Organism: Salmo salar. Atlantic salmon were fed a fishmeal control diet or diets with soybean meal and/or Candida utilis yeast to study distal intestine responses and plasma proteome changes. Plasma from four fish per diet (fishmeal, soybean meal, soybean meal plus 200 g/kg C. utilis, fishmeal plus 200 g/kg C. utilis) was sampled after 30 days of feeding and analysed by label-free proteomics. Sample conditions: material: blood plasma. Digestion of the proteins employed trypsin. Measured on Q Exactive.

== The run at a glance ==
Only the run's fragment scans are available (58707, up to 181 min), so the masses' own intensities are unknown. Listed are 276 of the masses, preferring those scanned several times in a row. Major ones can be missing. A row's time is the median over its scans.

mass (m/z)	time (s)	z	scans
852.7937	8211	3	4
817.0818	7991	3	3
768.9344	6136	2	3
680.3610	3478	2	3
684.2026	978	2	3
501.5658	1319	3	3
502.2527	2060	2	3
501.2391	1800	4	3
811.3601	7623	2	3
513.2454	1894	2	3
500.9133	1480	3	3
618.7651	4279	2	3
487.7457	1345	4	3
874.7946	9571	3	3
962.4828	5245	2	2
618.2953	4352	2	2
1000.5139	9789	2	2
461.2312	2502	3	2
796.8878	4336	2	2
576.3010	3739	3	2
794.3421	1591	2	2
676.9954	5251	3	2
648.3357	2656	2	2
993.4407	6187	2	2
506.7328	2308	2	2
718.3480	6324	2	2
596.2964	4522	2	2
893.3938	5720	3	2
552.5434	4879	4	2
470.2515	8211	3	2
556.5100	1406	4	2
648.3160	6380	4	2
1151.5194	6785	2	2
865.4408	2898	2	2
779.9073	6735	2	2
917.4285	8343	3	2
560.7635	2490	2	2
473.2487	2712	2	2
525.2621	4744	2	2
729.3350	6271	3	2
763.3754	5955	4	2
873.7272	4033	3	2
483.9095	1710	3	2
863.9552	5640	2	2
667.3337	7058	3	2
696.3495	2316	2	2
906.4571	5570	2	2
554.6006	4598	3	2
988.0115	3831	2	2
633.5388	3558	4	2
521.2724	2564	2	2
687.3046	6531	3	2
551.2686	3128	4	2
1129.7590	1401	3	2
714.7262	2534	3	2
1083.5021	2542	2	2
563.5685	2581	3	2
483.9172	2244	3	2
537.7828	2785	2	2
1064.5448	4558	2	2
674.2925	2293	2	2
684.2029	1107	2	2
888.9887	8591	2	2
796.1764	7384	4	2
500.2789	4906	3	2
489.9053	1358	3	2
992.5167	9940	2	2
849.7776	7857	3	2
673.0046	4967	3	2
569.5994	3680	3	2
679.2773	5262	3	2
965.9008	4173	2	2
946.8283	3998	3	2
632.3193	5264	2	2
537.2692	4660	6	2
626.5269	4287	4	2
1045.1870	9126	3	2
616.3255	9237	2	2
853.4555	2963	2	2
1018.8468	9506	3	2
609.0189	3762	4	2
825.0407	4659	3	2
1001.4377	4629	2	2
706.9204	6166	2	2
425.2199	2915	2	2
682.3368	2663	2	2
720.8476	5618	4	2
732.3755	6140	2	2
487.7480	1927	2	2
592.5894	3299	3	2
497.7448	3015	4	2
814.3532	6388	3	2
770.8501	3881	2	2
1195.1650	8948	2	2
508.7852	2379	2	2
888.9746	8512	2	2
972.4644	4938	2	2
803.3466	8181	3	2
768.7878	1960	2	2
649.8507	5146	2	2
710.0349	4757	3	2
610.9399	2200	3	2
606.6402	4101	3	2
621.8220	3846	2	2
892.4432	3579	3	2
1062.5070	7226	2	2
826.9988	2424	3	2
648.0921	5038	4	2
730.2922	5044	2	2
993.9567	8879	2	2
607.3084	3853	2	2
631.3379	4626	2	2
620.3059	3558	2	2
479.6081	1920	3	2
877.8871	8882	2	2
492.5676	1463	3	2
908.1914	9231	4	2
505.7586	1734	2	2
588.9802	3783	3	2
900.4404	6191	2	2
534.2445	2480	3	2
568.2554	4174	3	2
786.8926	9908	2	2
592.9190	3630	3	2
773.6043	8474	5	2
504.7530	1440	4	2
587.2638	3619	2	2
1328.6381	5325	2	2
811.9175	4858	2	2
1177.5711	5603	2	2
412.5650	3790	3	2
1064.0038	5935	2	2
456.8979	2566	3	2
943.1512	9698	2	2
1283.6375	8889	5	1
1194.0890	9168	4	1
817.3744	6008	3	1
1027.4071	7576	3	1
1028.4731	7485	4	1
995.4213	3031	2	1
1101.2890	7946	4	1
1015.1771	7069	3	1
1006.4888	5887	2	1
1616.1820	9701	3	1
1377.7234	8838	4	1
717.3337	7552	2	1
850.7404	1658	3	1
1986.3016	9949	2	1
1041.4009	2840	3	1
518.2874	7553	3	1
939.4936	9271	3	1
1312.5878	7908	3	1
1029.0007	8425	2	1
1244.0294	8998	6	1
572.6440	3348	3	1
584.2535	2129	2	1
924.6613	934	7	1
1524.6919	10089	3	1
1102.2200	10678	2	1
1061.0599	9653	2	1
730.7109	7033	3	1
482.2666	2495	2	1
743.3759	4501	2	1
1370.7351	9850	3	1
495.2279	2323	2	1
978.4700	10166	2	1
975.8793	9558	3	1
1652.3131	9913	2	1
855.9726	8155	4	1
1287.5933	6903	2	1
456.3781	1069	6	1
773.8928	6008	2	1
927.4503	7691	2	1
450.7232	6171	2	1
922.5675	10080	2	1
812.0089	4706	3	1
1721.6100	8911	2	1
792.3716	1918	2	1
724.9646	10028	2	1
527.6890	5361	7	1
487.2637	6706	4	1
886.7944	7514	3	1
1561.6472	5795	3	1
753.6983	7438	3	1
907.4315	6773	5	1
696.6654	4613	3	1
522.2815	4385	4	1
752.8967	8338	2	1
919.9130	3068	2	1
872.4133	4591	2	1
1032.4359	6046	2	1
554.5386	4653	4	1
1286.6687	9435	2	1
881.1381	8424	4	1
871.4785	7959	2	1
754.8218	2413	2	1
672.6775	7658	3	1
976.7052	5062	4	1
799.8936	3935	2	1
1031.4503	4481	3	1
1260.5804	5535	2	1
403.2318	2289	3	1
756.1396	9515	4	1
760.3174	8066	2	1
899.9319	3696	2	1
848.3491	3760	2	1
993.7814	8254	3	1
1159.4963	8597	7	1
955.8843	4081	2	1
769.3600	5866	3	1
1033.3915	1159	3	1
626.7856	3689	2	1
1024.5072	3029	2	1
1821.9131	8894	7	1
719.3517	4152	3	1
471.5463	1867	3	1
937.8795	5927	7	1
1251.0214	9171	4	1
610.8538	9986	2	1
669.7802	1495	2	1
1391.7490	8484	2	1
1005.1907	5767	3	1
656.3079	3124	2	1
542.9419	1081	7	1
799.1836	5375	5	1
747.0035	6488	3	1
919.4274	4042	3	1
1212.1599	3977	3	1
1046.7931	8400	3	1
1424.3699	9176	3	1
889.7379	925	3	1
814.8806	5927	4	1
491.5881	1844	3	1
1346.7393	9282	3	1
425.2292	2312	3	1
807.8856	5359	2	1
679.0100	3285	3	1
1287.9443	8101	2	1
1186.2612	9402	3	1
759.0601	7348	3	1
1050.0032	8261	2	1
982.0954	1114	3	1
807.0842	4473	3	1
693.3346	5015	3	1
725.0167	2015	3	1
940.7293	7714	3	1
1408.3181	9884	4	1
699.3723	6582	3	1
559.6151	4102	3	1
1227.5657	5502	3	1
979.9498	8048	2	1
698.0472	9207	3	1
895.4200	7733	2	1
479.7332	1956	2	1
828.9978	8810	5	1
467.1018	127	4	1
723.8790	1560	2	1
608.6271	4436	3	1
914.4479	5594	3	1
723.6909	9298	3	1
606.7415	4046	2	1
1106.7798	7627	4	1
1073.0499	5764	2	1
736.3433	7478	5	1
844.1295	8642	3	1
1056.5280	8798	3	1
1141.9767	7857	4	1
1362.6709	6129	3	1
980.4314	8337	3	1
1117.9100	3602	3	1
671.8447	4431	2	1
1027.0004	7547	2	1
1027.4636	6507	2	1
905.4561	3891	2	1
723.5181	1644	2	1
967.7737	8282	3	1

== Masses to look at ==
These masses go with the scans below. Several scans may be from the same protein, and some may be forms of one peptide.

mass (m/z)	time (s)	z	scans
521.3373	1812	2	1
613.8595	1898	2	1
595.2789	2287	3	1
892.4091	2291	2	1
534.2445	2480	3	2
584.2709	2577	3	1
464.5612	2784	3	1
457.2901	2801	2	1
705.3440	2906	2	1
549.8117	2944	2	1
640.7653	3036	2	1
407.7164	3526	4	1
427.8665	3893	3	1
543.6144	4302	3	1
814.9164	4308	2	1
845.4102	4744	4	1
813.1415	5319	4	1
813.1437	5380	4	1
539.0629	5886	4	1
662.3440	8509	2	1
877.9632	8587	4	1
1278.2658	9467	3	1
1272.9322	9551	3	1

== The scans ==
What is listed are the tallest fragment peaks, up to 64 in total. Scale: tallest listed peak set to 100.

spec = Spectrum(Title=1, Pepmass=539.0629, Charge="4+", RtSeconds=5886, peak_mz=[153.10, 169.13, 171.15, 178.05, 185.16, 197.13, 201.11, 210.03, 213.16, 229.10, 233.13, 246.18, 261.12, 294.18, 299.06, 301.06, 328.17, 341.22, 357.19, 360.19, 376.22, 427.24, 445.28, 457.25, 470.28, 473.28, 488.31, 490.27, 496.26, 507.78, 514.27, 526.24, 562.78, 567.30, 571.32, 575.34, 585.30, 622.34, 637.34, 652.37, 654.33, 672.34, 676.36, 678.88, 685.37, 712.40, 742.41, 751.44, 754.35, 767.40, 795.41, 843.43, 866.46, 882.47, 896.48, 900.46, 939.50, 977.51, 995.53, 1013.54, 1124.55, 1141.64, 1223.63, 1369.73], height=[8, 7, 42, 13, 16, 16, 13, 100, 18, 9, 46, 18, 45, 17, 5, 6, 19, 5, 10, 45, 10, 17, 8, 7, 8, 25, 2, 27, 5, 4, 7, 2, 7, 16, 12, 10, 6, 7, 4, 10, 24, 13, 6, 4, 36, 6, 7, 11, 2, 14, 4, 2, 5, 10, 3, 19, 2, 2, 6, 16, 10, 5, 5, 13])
Match: VVPYVIIPMKLGMHSIEVK (confident)
Annotation:
171.15: a2
246.18: y2
357.19: PMK internal
360.19: VPY internal
376.22: YVI internal
457.25: y12+++
470.28: IPMK internal
473.28: PYVI internal
488.31: y4
571.32: y10++
575.34: y5
652.37: y17+++
676.36: y12-H2O++
685.37: y12++
712.40: y6
843.43: y7
900.46: y8
995.53: y9-H2O
1013.54: y9
1141.64: y10
1369.73: y12

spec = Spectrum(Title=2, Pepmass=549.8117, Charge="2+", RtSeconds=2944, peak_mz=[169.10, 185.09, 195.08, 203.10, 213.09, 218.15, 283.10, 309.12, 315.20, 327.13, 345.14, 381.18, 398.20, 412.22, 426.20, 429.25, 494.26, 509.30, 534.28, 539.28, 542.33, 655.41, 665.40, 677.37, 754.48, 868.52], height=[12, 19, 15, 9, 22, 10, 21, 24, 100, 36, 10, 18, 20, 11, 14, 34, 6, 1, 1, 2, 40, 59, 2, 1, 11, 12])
Match: ETNVLLNPAK (confident)
Annotation:
169.10: PA internal
203.10: a2
213.09: b2-H2O
218.15: y2
315.20: y3
327.13: b3-H2O
345.14: b3
412.22: y4-NH3
426.20: b4-H2O
429.25: y4
539.28: b5-H2O
542.33: y5
655.41: y6
754.48: y7
868.52: y8

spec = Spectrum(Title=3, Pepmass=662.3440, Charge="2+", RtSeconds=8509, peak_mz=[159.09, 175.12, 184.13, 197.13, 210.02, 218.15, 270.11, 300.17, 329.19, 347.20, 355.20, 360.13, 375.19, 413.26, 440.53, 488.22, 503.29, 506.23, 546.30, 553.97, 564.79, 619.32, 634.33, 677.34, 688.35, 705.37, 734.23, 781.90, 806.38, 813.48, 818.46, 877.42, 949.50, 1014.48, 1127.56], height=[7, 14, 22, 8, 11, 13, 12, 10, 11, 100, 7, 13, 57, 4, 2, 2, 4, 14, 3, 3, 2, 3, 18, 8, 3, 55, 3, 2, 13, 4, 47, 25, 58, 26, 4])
Match: PVIHAEMTGNVR (confident)
Annotation:
175.12: y1
197.13: b2
546.30: y5
677.34: y6
806.38: y7
877.42: y8
1014.48: y9
1127.56: y10

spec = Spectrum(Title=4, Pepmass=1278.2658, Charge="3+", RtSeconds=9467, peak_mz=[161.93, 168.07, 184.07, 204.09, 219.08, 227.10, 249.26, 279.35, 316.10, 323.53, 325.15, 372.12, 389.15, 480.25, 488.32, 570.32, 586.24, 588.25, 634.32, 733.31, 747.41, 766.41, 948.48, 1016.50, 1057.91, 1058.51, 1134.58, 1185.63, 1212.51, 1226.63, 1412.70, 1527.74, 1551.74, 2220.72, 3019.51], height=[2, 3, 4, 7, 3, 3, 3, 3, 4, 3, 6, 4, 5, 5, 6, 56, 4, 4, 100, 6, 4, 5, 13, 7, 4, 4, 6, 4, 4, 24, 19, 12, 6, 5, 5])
Match: GSDNDASM[Oxidation]TAFVLIAMQEASLLC[Carbamidomethyl]EQSVNSLPGSM[Oxidation]VK (unlikely)
Annotation:
389.15: MQE internal
480.25: y4
570.32: y6-CH4SO
634.32: y6
747.41: y7
948.48: y9
1134.58: y11
1212.51: b12
1551.74: y14

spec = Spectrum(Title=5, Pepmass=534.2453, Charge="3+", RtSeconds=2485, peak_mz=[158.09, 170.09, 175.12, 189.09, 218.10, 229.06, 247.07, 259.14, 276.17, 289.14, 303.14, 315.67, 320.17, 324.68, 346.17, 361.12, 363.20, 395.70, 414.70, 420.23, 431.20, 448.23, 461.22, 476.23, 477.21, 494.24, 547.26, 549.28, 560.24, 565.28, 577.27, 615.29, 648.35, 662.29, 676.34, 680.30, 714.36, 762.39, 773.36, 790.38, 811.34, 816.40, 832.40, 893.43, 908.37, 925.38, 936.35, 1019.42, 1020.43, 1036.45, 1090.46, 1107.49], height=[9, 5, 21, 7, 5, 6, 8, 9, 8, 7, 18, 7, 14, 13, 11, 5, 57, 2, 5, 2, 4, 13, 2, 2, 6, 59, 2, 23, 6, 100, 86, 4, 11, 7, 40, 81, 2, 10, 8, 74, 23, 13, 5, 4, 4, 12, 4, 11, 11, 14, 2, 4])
Match: YRQEVNMDAMSTR (confident)
Annotation:
158.09: y1-NH3
175.12: y1
189.09: ST internal
247.07: MD internal
259.14: y2-NH3
276.17: y2
289.14: b4++
303.14: b2-NH3
320.17: b2
346.17: y3-NH3
361.12: NMD internal
363.20: y3
395.70: b6++
420.23: a3
431.20: b3-NH3
448.23: b3
461.22: b7++
476.23: y4-H2O
477.21: y4-NH3
494.24: y4
547.26: y5-H2O
549.28: a4
560.24: b4-NH3
565.28: y5
577.27: b4
648.35: a5
662.29: y6-H2O
676.34: b5
680.30: y6
762.39: a6
773.36: b6-NH3
790.38: b6
811.34: y7
925.38: y8
1019.42: b8-NH3
1020.43: b8-NH3 isotope
1036.45: b8
1090.46: b9-NH3
1107.49: b9

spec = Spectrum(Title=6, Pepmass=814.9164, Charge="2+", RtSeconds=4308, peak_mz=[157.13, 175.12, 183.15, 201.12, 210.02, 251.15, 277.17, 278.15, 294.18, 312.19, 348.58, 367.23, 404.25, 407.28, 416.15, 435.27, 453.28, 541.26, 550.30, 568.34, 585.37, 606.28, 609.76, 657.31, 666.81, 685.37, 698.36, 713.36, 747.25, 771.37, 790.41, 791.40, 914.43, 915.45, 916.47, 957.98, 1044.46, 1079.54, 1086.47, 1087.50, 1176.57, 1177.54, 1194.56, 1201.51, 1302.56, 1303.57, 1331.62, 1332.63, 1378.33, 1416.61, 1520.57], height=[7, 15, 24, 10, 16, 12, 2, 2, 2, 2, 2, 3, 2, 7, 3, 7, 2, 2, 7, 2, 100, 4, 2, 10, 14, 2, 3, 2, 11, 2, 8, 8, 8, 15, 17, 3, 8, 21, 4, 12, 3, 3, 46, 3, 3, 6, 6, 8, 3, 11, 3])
Match: AILHN[Deamidated]YSEDPITVR (probable)
Annotation:
157.13: a2
175.12: y1
201.12: TV internal
251.15: LH internal
294.18: PIT-H2O internal
312.19: PIT internal
407.28: a4
416.15: HN[Deamidated]Y internal
435.27: b4
550.30: b5
568.34: y5-NH3
585.37: y5
657.31: y11-H2O++
685.37: a6
713.36: b6
916.47: y8
1044.46: b9
1079.54: y9
1176.57: y10-H2O
1177.54: y10-NH3
1194.56: y10
1331.62: y11
1332.63: y11 isotope

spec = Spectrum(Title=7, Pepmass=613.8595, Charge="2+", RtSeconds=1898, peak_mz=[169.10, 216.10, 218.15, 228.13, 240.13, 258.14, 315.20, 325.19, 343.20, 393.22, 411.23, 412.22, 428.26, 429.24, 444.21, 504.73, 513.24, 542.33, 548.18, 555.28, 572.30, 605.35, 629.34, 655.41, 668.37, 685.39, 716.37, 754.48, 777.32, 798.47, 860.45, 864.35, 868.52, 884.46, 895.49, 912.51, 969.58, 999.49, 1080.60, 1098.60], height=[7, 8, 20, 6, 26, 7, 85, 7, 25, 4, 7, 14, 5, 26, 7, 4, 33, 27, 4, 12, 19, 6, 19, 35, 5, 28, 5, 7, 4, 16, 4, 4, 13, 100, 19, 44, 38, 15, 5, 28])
Compared with scan 2, this peptide measures about 128.10 Da heavier. Shared peaks include scan 2's y2, y3, y4, y5, y6, y7 and y8.
Match: KETNVLLNPAK (confident)
Annotation:
169.10: PA internal
216.10: TN internal
218.15: y2
228.13: LN internal
240.13: b2-H2O
258.14: b2
315.20: y3
325.19: LNP internal
343.20: b6++
411.23: y4-H2O
412.22: y4-NH3
429.24: y4
444.21: ETNV internal
542.33: y5
555.28: b5-NH3
572.30: b5
605.35: parent-NH3++
655.41: y6
668.37: b6-NH3
685.39: b6
754.48: y7
798.47: b7
868.52: y8
895.49: b8-NH3
912.51: b8
969.58: y9
1080.60: b10

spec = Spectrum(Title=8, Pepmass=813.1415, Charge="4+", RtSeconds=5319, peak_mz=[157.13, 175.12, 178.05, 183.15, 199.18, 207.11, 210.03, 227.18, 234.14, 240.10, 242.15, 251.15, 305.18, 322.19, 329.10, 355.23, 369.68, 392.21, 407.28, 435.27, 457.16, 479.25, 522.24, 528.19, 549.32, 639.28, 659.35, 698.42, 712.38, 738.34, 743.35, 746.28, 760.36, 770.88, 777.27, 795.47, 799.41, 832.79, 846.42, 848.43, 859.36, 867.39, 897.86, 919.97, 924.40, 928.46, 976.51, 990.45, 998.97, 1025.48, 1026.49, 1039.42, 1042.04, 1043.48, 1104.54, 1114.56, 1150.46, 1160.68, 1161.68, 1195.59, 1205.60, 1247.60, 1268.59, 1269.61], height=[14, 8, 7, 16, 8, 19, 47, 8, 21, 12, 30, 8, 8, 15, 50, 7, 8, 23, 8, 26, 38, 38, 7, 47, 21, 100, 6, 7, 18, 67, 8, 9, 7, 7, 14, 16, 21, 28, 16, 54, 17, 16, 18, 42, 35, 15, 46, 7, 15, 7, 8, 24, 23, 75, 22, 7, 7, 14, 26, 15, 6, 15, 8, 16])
Match: AILHNYSEDPITVR[Deamidated]VELMENGEVC[Carbamidomethyl]SSASK (unlikely); AILHNYSEDPITVRVELMEN[Deamidated]GEVC[Carbamidomethyl]SSASK (unlikely)
Annotation, taking the likeliest candidate:
157.13: a2
199.18: IL-CO internal
227.18: IL internal
234.14: y2
251.15: LH internal
305.18: y3
369.68: y7++
392.21: y4
407.28: a4
435.27: b4
479.25: y5
522.24: b9++
549.32: b5
639.28: y6
712.38: b6
738.34: y7
799.41: b7
867.39: y8
919.97: b16++
924.40: y9
928.46: b8
976.51: b17++
990.45: y18-NH3++
998.97: y18++
1025.48: b9-H2O
1042.04: b18++
1043.48: b9
1150.46: y11-NH3
1247.60: b22-H2O++

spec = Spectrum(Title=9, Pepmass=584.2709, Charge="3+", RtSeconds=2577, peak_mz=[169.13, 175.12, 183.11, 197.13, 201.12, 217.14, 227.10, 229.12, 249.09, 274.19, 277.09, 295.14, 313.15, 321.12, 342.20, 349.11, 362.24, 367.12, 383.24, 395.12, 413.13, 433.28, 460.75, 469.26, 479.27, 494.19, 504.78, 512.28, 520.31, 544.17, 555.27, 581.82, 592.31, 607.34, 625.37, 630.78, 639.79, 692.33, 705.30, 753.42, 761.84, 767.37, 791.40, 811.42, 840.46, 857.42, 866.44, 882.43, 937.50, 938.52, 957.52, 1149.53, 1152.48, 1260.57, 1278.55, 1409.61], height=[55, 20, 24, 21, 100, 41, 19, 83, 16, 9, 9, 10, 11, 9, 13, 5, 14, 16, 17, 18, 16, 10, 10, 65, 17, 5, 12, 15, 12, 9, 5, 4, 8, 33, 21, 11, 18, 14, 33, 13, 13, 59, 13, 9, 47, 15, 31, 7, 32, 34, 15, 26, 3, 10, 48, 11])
Match: VELMEN[Ammonia-loss]GEVC[Carbamidomethyl]SSASKK (likely)
Annotation:
201.12: a2
229.12: b2
342.20: b3
362.24: y3
413.13: EN[Ammonia-loss]GE internal
433.28: y4
520.31: y5
607.34: y6
630.78: y12-H2O++
639.79: y12++
705.30: y13++
761.84: y14++
767.37: y7
866.44: y8
1149.53: y11
1278.55: y12
1409.61: y13

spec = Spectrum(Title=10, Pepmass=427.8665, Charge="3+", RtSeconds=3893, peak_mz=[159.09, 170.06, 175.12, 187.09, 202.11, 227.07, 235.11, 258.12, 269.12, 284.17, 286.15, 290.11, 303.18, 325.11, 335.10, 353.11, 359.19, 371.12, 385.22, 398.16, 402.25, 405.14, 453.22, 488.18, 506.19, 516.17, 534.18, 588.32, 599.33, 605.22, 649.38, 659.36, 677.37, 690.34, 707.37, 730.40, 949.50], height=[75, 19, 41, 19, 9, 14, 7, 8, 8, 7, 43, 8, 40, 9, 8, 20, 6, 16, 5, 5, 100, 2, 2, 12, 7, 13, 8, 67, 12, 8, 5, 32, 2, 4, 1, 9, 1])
Match: EDGSYAAWVQR (confident)
Annotation:
159.09: immonium W
175.12: y1
227.07: b2-H2O
235.11: YA internal
258.12: AW internal
286.15: y2-NH3
303.18: y2
371.12: b4-H2O
385.22: y3-NH3
402.25: y3
534.18: b5-H2O
588.32: y4
605.22: b6-H2O
659.36: y5
730.40: y6

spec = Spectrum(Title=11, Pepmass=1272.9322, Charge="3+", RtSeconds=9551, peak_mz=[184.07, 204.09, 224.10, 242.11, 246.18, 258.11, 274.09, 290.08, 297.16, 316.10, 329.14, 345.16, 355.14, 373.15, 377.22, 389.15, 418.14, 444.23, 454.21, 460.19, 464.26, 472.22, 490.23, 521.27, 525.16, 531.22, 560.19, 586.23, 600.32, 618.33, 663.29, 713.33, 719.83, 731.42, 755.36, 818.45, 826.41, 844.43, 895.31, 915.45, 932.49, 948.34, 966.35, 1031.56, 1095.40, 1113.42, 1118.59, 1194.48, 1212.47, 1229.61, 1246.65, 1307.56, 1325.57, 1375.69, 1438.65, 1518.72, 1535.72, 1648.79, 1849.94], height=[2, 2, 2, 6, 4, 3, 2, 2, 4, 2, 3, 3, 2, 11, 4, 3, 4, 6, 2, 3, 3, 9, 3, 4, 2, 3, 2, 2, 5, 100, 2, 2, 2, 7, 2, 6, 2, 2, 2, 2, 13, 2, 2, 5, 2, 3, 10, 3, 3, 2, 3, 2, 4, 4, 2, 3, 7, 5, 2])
Match: GSDNDASM[Oxidation]TAFVLIAMQEASLLC[Carbamidomethyl]EQSVNSLPGSMVK (confident)
Annotation:
224.10: PGS-H2O internal
242.11: PGS internal
246.18: y2
258.11: QE internal
290.08: C[Carbamidomethyl]E internal
329.14: QEA internal
373.15: PGSM internal
377.22: y3
389.15: MQE internal
418.14: C[Carbamidomethyl]EQ internal
444.23: IAMQ internal
460.19: AMQE internal
464.26: y4
472.22: PGSMV internal
521.27: y5
531.22: LC[Carbamidomethyl]EQ internal
560.19: b6
600.32: y6-H2O
618.33: y6
731.42: y7
818.45: y8
895.31: b9
915.45: y9-NH3
932.49: y9
948.34: b10-H2O
966.35: b10
1031.56: y10
1095.40: b11-H2O
1113.42: b11
1118.59: y11
1194.48: b12-H2O
1212.47: b12
1229.61: y12-NH3
1246.65: y12
1307.56: b13-H2O
1325.57: b13
1375.69: y13
1438.65: b14
1518.72: y14-NH3
1535.72: y14
1648.79: y15

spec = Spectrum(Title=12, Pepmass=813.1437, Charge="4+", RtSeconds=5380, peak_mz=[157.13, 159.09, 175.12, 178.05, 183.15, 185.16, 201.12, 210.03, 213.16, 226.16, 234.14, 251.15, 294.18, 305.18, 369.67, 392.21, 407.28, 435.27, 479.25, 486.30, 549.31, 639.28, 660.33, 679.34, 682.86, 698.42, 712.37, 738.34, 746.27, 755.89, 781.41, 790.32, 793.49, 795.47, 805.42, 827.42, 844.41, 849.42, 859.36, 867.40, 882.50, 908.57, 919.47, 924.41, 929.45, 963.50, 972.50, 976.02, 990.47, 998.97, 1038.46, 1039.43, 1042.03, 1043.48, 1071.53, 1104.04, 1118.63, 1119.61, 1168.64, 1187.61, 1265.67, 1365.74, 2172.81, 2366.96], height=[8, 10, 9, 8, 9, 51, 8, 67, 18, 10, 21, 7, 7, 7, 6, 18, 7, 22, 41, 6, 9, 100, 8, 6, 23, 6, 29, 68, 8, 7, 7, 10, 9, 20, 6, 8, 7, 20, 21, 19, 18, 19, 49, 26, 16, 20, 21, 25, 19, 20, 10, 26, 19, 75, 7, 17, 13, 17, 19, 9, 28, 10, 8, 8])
Match: AILHNYSEDPITVRVELMEN[Deamidated]GEVC[Carbamidomethyl]SSASK (likely)
Annotation:
157.13: a2
201.12: TV internal
234.14: y2
251.15: LH internal
305.18: y3
369.67: y7++
392.21: y4
407.28: a4
435.27: b4
479.25: y5
549.31: b5
639.28: y6
712.37: b6
738.34: y7
805.42: b14++
867.40: y8
919.47: b16++
924.41: y9
976.02: b17++
990.47: y18-NH3++
998.97: y18++
1039.43: y10
1043.48: b9
1104.04: y20++

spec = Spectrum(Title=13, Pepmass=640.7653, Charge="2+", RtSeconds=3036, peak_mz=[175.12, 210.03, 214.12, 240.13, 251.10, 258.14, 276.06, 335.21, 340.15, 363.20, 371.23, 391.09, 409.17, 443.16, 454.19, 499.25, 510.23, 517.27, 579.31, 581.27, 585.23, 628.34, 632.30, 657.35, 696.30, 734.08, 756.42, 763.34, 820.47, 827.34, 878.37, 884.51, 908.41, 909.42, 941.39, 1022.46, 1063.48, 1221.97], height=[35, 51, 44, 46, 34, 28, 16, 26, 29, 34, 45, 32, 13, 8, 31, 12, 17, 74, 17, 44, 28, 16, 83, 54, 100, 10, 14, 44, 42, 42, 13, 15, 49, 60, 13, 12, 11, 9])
Match: [Gln->pyro-Glu]-QEVNMDAM[Oxidation]STR (confident)
Annotation:
175.12: y1
340.15: b3
363.20: y3
454.19: b4
510.23: y4
517.27: y5-CH4SO
581.27: y5
585.23: b5
632.30: y6-CH4SO
696.30: y6
763.34: y7-CH4SO
827.34: y7
941.39: y8

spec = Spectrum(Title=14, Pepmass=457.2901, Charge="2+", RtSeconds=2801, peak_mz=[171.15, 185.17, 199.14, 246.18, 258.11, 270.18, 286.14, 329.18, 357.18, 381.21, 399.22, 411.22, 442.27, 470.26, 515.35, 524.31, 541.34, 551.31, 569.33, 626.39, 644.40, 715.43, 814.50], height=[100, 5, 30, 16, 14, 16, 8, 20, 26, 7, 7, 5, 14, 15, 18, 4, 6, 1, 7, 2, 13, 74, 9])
Match: VVAEGVLVK (confident)
Annotation:
171.15: a2
199.14: b2
246.18: y2
258.11: AEG internal
270.18: b3
286.14: EGV internal
357.18: VAEG internal
381.21: b4-H2O
399.22: b4
515.35: y5
644.40: y6
715.43: y7
814.50: y8

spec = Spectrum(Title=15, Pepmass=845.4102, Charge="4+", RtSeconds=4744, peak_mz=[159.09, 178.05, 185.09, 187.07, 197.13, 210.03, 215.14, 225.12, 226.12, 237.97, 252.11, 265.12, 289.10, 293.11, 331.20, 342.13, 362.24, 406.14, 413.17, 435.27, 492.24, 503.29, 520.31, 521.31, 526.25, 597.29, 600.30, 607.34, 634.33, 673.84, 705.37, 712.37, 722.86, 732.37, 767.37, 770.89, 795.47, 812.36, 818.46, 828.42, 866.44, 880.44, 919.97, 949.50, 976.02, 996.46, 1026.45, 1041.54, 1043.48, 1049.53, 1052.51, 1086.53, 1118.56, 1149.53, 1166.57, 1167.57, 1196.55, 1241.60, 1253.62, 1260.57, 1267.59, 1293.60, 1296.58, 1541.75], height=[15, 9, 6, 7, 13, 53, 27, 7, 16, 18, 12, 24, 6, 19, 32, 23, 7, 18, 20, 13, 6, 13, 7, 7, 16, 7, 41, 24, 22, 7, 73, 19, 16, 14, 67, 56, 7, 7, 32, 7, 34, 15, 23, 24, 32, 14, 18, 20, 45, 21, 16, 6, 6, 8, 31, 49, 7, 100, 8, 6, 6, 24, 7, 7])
Match: AILHNYSEDPITVRVELMEN[Deamidated]GEVC[Carbamidomethyl]SSASKK via the M+1 peak (probable)
Annotation:
342.13: EDP internal
362.24: y3
435.27: b4
503.29: y5-NH3
520.31: y5
521.31: y5 isotope
607.34: y6
712.37: b6
767.37: y7
866.44: y8
976.02: b17++
1026.45: b9-NH3
1041.54: b18++
1043.48: b9
1052.51: y10
1149.53: y11-H2O
1253.62: b11
1296.58: y12

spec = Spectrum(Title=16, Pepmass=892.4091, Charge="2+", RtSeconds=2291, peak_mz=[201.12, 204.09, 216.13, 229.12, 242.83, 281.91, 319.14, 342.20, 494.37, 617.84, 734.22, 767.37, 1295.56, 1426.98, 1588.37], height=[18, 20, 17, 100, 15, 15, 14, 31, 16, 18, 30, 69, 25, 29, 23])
Match: VELM[Oxidation]ENGEVC[Carbamidomethyl]SSASKK (probable)
Annotation:
201.12: a2
216.13: SK internal
229.12: b2
342.20: b3
767.37: y7
1295.56: y12

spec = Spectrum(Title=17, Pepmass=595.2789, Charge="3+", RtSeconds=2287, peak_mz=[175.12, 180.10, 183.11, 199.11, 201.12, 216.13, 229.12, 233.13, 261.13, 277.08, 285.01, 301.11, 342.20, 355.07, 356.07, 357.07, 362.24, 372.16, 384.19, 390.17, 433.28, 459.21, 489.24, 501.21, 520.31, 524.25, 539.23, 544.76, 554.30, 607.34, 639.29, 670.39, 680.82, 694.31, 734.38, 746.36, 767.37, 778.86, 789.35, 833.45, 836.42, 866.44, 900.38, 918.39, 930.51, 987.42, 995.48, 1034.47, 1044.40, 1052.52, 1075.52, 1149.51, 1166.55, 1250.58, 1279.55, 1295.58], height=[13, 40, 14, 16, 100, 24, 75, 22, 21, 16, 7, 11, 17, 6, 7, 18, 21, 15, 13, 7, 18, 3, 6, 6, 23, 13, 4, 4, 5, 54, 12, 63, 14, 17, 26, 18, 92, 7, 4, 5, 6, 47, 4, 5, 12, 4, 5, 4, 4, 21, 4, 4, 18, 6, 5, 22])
Same neutral mass as scan 16, in a different charge state and at about the same time. Shared peaks include scan 16's b2, b3, y7 and y12.
Match: VELM[Oxidation]ENGEVC[Carbamidomethyl]SSASKK (confident)
Annotation:
201.12: a2
216.13: SK internal
229.12: b2
261.13: LM[Oxidation] internal
277.08: M[Oxidation]E internal
301.11: ENG internal
342.20: b3
362.24: y3
372.16: ELM[Oxidation]-H2O internal
384.19: y7++
390.17: ELM[Oxidation] internal
433.28: y4
489.24: b4
520.31: y5
607.34: y6
639.29: y12-H2O++
767.37: y7
789.35: b7
866.44: y8
900.38: b8-H2O
918.39: b8
995.48: y9
1149.51: y11-NH3
1166.55: y11
1295.58: y12

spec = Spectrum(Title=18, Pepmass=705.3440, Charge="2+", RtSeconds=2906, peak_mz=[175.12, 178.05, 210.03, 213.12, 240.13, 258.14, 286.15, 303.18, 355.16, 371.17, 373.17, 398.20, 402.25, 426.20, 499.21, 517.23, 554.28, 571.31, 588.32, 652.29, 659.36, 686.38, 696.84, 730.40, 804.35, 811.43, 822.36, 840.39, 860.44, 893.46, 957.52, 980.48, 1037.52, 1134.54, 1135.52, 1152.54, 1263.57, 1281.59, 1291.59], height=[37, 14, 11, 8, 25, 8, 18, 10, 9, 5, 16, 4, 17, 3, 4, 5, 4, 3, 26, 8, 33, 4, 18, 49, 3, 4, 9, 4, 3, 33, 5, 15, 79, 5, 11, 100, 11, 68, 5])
Compared with scan 10, this peptide measures about 128.10 Da heavier. Recurring here: that scan's y1, y2, y3, y4, y5 and y6.
Match: KEDGSYAAWVQR (confident)
Annotation:
175.12: y1
240.13: b2-H2O
258.14: b2
286.15: y2-NH3
303.18: y2
355.16: b3-H2O
373.17: b3
402.25: y3
499.21: b5-H2O
517.23: b5
588.32: y4
659.36: y5
696.84: parent-NH3++
730.40: y6
804.35: b8-H2O
822.36: b8
893.46: y7
1037.52: y9
1134.54: y10-H2O
1135.52: y10-NH3
1152.54: y10
1263.57: y11-H2O
1281.59: y11

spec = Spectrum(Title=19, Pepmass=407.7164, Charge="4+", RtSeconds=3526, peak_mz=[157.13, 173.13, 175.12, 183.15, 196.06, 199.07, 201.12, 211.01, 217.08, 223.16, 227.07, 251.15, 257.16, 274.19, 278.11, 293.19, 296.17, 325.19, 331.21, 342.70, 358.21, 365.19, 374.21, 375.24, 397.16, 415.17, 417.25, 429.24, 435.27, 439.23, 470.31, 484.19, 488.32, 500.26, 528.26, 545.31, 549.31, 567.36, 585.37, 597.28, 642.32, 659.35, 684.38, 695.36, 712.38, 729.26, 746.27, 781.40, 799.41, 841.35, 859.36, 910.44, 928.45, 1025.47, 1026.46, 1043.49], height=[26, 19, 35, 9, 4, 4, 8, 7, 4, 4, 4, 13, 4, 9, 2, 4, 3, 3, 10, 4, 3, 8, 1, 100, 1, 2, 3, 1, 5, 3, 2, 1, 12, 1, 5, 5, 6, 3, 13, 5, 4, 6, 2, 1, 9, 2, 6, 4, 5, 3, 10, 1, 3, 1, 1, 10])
Relative to scan 6, this peptide measures about 0.98 Da lighter. The peaks in common include that scan's b4, y1 and y5. Moved by the same mass: that scan's b5 to 549.31, b6 to 712.38, b9 to 1043.49.
Match: AILHNYSEDPITVR (confident)
Annotation:
157.13: a2
173.13: TV-CO internal
175.12: y1
199.07: SE-H2O internal
201.12: TV internal
217.08: SE internal
223.16: LH-CO internal
251.15: LH internal
257.16: y2-NH3
274.19: y2
278.11: NY internal
293.19: y5++
358.21: y3-NH3
365.19: LHN internal
375.24: y3
415.17: HNY internal
435.27: b4
470.31: y4-H2O
488.32: y4
528.26: LHNY internal
549.31: b5
567.36: y5-H2O
585.37: y5
684.38: a6
712.38: b6
781.40: b7-H2O
799.41: b7
910.44: b8-H2O
928.45: b8
1025.47: b9-H2O
1026.46: b9-NH3
1043.49: b9

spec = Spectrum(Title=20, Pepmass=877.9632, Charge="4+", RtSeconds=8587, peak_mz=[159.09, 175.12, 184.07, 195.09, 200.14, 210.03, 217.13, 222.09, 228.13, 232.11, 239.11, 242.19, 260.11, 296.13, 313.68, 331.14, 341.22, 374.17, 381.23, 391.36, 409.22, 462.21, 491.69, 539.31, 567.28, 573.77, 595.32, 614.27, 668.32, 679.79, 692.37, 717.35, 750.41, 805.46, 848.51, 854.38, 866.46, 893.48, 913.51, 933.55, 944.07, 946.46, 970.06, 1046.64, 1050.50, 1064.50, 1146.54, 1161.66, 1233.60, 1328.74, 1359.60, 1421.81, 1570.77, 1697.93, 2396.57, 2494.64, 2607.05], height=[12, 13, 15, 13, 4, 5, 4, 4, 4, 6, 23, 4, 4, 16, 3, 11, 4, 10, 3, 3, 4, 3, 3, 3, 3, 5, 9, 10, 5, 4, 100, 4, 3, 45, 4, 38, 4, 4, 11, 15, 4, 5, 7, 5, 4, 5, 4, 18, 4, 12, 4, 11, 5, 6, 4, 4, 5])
Match: THGIC[Carbamidomethyl]VADPFEMIVLKEFFIDLKLPYSAVR (confident)
Annotation:
175.12: y1
195.09: HG internal
232.11: C[Carbamidomethyl]V-CO internal
239.11: b2
242.19: LK internal
260.11: C[Carbamidomethyl]V internal
296.13: b3
331.14: GIC[Carbamidomethyl] internal
374.17: PFE internal
409.22: b4
595.32: y5
614.27: b11++
668.32: b6
679.79: b12++
692.37: y6
805.46: y7
854.38: b8
913.51: y15++
933.55: y8
970.06: y16++
1046.64: y9
1161.66: y10
1421.81: y12
1697.93: y14

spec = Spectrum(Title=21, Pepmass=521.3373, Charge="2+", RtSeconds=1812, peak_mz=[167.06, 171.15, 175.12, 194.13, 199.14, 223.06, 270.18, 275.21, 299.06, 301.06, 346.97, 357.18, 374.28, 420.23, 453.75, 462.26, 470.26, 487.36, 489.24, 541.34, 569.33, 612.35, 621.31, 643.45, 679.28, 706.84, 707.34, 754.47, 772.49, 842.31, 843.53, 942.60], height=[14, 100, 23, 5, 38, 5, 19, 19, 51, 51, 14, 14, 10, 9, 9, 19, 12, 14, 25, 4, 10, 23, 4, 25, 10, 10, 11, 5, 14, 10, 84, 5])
Against scan 14, this peptide measures about 128.09 Da heavier. The peaks in common include scan 14's b2 and b3. Moved by the same mass: scan 14's y2 to 374.28 (y3 here), y5 to 643.45 (y6 here), y6 to 772.49 (y7 here), y7 to 843.53 (y8 here), y8 to 942.60 (y9 here).
Match: VVAEGVLVKK (confident)
Annotation:
171.15: a2
199.14: b2
270.18: b3
275.21: y2
357.18: VAEG internal
374.28: y3
487.36: y4
643.45: y6
772.49: y7
843.53: y8
942.60: y9

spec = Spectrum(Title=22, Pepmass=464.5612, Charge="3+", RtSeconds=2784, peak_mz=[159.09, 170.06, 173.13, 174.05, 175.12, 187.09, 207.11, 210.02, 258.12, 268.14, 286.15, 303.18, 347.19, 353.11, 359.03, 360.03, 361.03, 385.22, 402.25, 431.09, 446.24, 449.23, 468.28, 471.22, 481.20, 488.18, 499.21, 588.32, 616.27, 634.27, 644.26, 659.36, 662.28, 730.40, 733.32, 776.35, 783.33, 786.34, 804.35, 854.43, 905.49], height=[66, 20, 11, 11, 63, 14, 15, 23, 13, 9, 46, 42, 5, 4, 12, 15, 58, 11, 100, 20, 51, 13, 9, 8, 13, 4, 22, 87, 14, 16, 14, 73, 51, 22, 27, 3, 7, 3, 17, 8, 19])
Compared with scan 18, the neutral mass is about 18.01 Da lighter. The peaks in common include scan 18's y1, y2, y3, y4, y5 and y6. Moved by the same mass: scan 18's b5 to 499.21, b8 to 804.35.
Match: KED[Dehydrated]GSYAAWVQR (possible); KE[Dehydrated]DGSYAAWVQR (unlikely); KEDGS[Dehydrated]YAAWVQR (unlikely)
Annotation, taking the likeliest candidate:
159.09: immonium W
175.12: y1
258.12: AW internal
286.15: y2-NH3
303.18: y2
385.22: y3-NH3
402.25: y3
471.22: a5
481.20: b5-H2O
499.21: b5
588.32: y4
644.26: b6-H2O
659.36: y5
662.28: b6
730.40: y6
733.32: b7
776.35: a8
786.34: b8-H2O
804.35: b8

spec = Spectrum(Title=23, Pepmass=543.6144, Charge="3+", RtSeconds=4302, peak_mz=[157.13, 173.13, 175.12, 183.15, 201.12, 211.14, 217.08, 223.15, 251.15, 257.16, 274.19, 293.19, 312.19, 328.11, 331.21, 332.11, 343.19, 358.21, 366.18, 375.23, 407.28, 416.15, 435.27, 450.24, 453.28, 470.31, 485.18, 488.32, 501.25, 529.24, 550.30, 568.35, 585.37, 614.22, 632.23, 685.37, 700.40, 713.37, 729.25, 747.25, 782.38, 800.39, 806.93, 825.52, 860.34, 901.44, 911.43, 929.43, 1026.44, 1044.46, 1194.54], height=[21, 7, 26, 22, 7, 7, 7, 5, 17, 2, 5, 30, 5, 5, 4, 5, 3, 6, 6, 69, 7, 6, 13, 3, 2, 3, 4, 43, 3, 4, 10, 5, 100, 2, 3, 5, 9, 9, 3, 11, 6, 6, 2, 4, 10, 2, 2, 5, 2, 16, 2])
The same neutral mass as scan 6, in a different charge state and at about the same time. Shared peaks include that scan's b4, b5, b6, b9, y1 and y5.
Match: AILHN[Deamidated]YSEDPITVR (confident)
Annotation:
157.13: a2
173.13: TV-CO internal
175.12: y1
183.15: PI-CO internal
201.12: TV internal
211.14: PI internal
217.08: SE internal
223.15: LH-CO internal
251.15: LH internal
257.16: y2-NH3
274.19: y2
293.19: y5++
312.19: PIT internal
332.11: SED internal
358.21: y3-NH3
366.18: LHN[Deamidated] internal
375.23: y3
407.28: a4
416.15: HN[Deamidated]Y internal
435.27: b4
470.31: y4-H2O
488.32: y4
529.24: LHN[Deamidated]Y internal
550.30: b5
568.35: y5-NH3
585.37: y5
685.37: a6
700.40: y6
713.37: b6
782.38: b7-H2O
800.39: b7
901.44: a8
911.43: b8-H2O
929.43: b8
1044.46: b9

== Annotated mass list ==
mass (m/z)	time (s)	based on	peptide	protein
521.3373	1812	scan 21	VVAEGVLVKK	Complement C3 (A0A1S3QRL5)
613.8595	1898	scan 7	KETNVLLNPAK	Complement C3 (A0A1S3QRL5)
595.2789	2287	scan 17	VELM[Oxidation]ENGEVC[Carbamidomethyl]SSASKK	Complement C3 (A0A1S3QRL5)
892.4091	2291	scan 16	VELM[Oxidation]ENGEVC[Carbamidomethyl]SSASKK	Complement C3 (A0A1S3QRL5)
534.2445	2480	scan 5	YRQEVNMDAMSTR	Complement C3 (A0A1S3QRL5)
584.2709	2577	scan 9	VELMEN[Ammonia-loss]GEVC[Carbamidomethyl]SSASKK (uncertain)	Complement C3 (A0A1S3QRL5), if the peptide is right
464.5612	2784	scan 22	KED[Dehydrated]GSYAAWVQR (site uncertain)	Complement C3 (A0A1S3QRL5)
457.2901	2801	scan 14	VVAEGVLVK	Complement C3 (A0A1S3QRL5)
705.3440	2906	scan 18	KEDGSYAAWVQR	Complement C3 (A0A1S3QRL5)
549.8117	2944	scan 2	ETNVLLNPAK	Complement C3 (A0A1S3QRL5)
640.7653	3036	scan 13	[Gln->pyro-Glu]-QEVNMDAM[Oxidation]STR	Complement C3 (A0A1S3QRL5)
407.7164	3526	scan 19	AILHNYSEDPITVR	Complement C3 (A0A1S3QRL5)
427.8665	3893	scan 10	EDGSYAAWVQR	Complement C3 (A0A1S3QRL5)
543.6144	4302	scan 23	AILHN[Deamidated]YSEDPITVR	Complement C3 (A0A1S3QRL5)
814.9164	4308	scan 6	AILHN[Deamidated]YSEDPITVR	Complement C3 (A0A1S3QRL5)
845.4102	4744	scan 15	AILHNYSEDPITVRVELMEN[Deamidated]GEVC[Carbamidomethyl]SSASKK via the M+1 peak	Complement C3 (A0A1S3QRL5)
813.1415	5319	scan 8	AILHNYSEDPITVR[Deamidated]VELMENGEVC[Carbamidomethyl]SSASK (only a guess)	Complement C3 (A0A1S3QRL5), if the peptide is right
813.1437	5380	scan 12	AILHNYSEDPITVRVELMEN[Deamidated]GEVC[Carbamidomethyl]SSASK (uncertain)	Complement C3 (A0A1S3QRL5), if the peptide is right
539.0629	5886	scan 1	VVPYVIIPMKLGMHSIEVK	Complement C3 (A0A1S3QRL5)
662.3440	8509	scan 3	PVIHAEMTGNVR	Complement C3 (A0A1S3QRL5)
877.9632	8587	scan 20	THGIC[Carbamidomethyl]VADPFEMIVLKEFFIDLKLPYSAVR	Complement C3 (A0A1S3QRL5)
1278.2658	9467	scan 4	GSDNDASM[Oxidation]TAFVLIAMQEASLLC[Carbamidomethyl]EQSVNSLPGSM[Oxidation]VK (only a guess)	Complement C3 (A0A1S3QRL5), if the peptide is right
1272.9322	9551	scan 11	GSDNDASM[Oxidation]TAFVLIAMQEASLLC[Carbamidomethyl]EQSVNSLPGSMVK	Complement C3 (A0A1S3QRL5)

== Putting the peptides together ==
- Scans 1, 2, 3, 5, 6, 7, 10, 11, 13, 14, 15, 16, 17, 18, 19, 20, 21, 22 and 23: 15 peptides of Complement C3 (LOC106595495, A0A1S3QRL5). These scans cover residues 817-846, 854-883, 886-917, 935-954, 1063-1074 and 1125-1172 of its 1664 residues. Scans 4, 8, 9 and 12 may belong here too.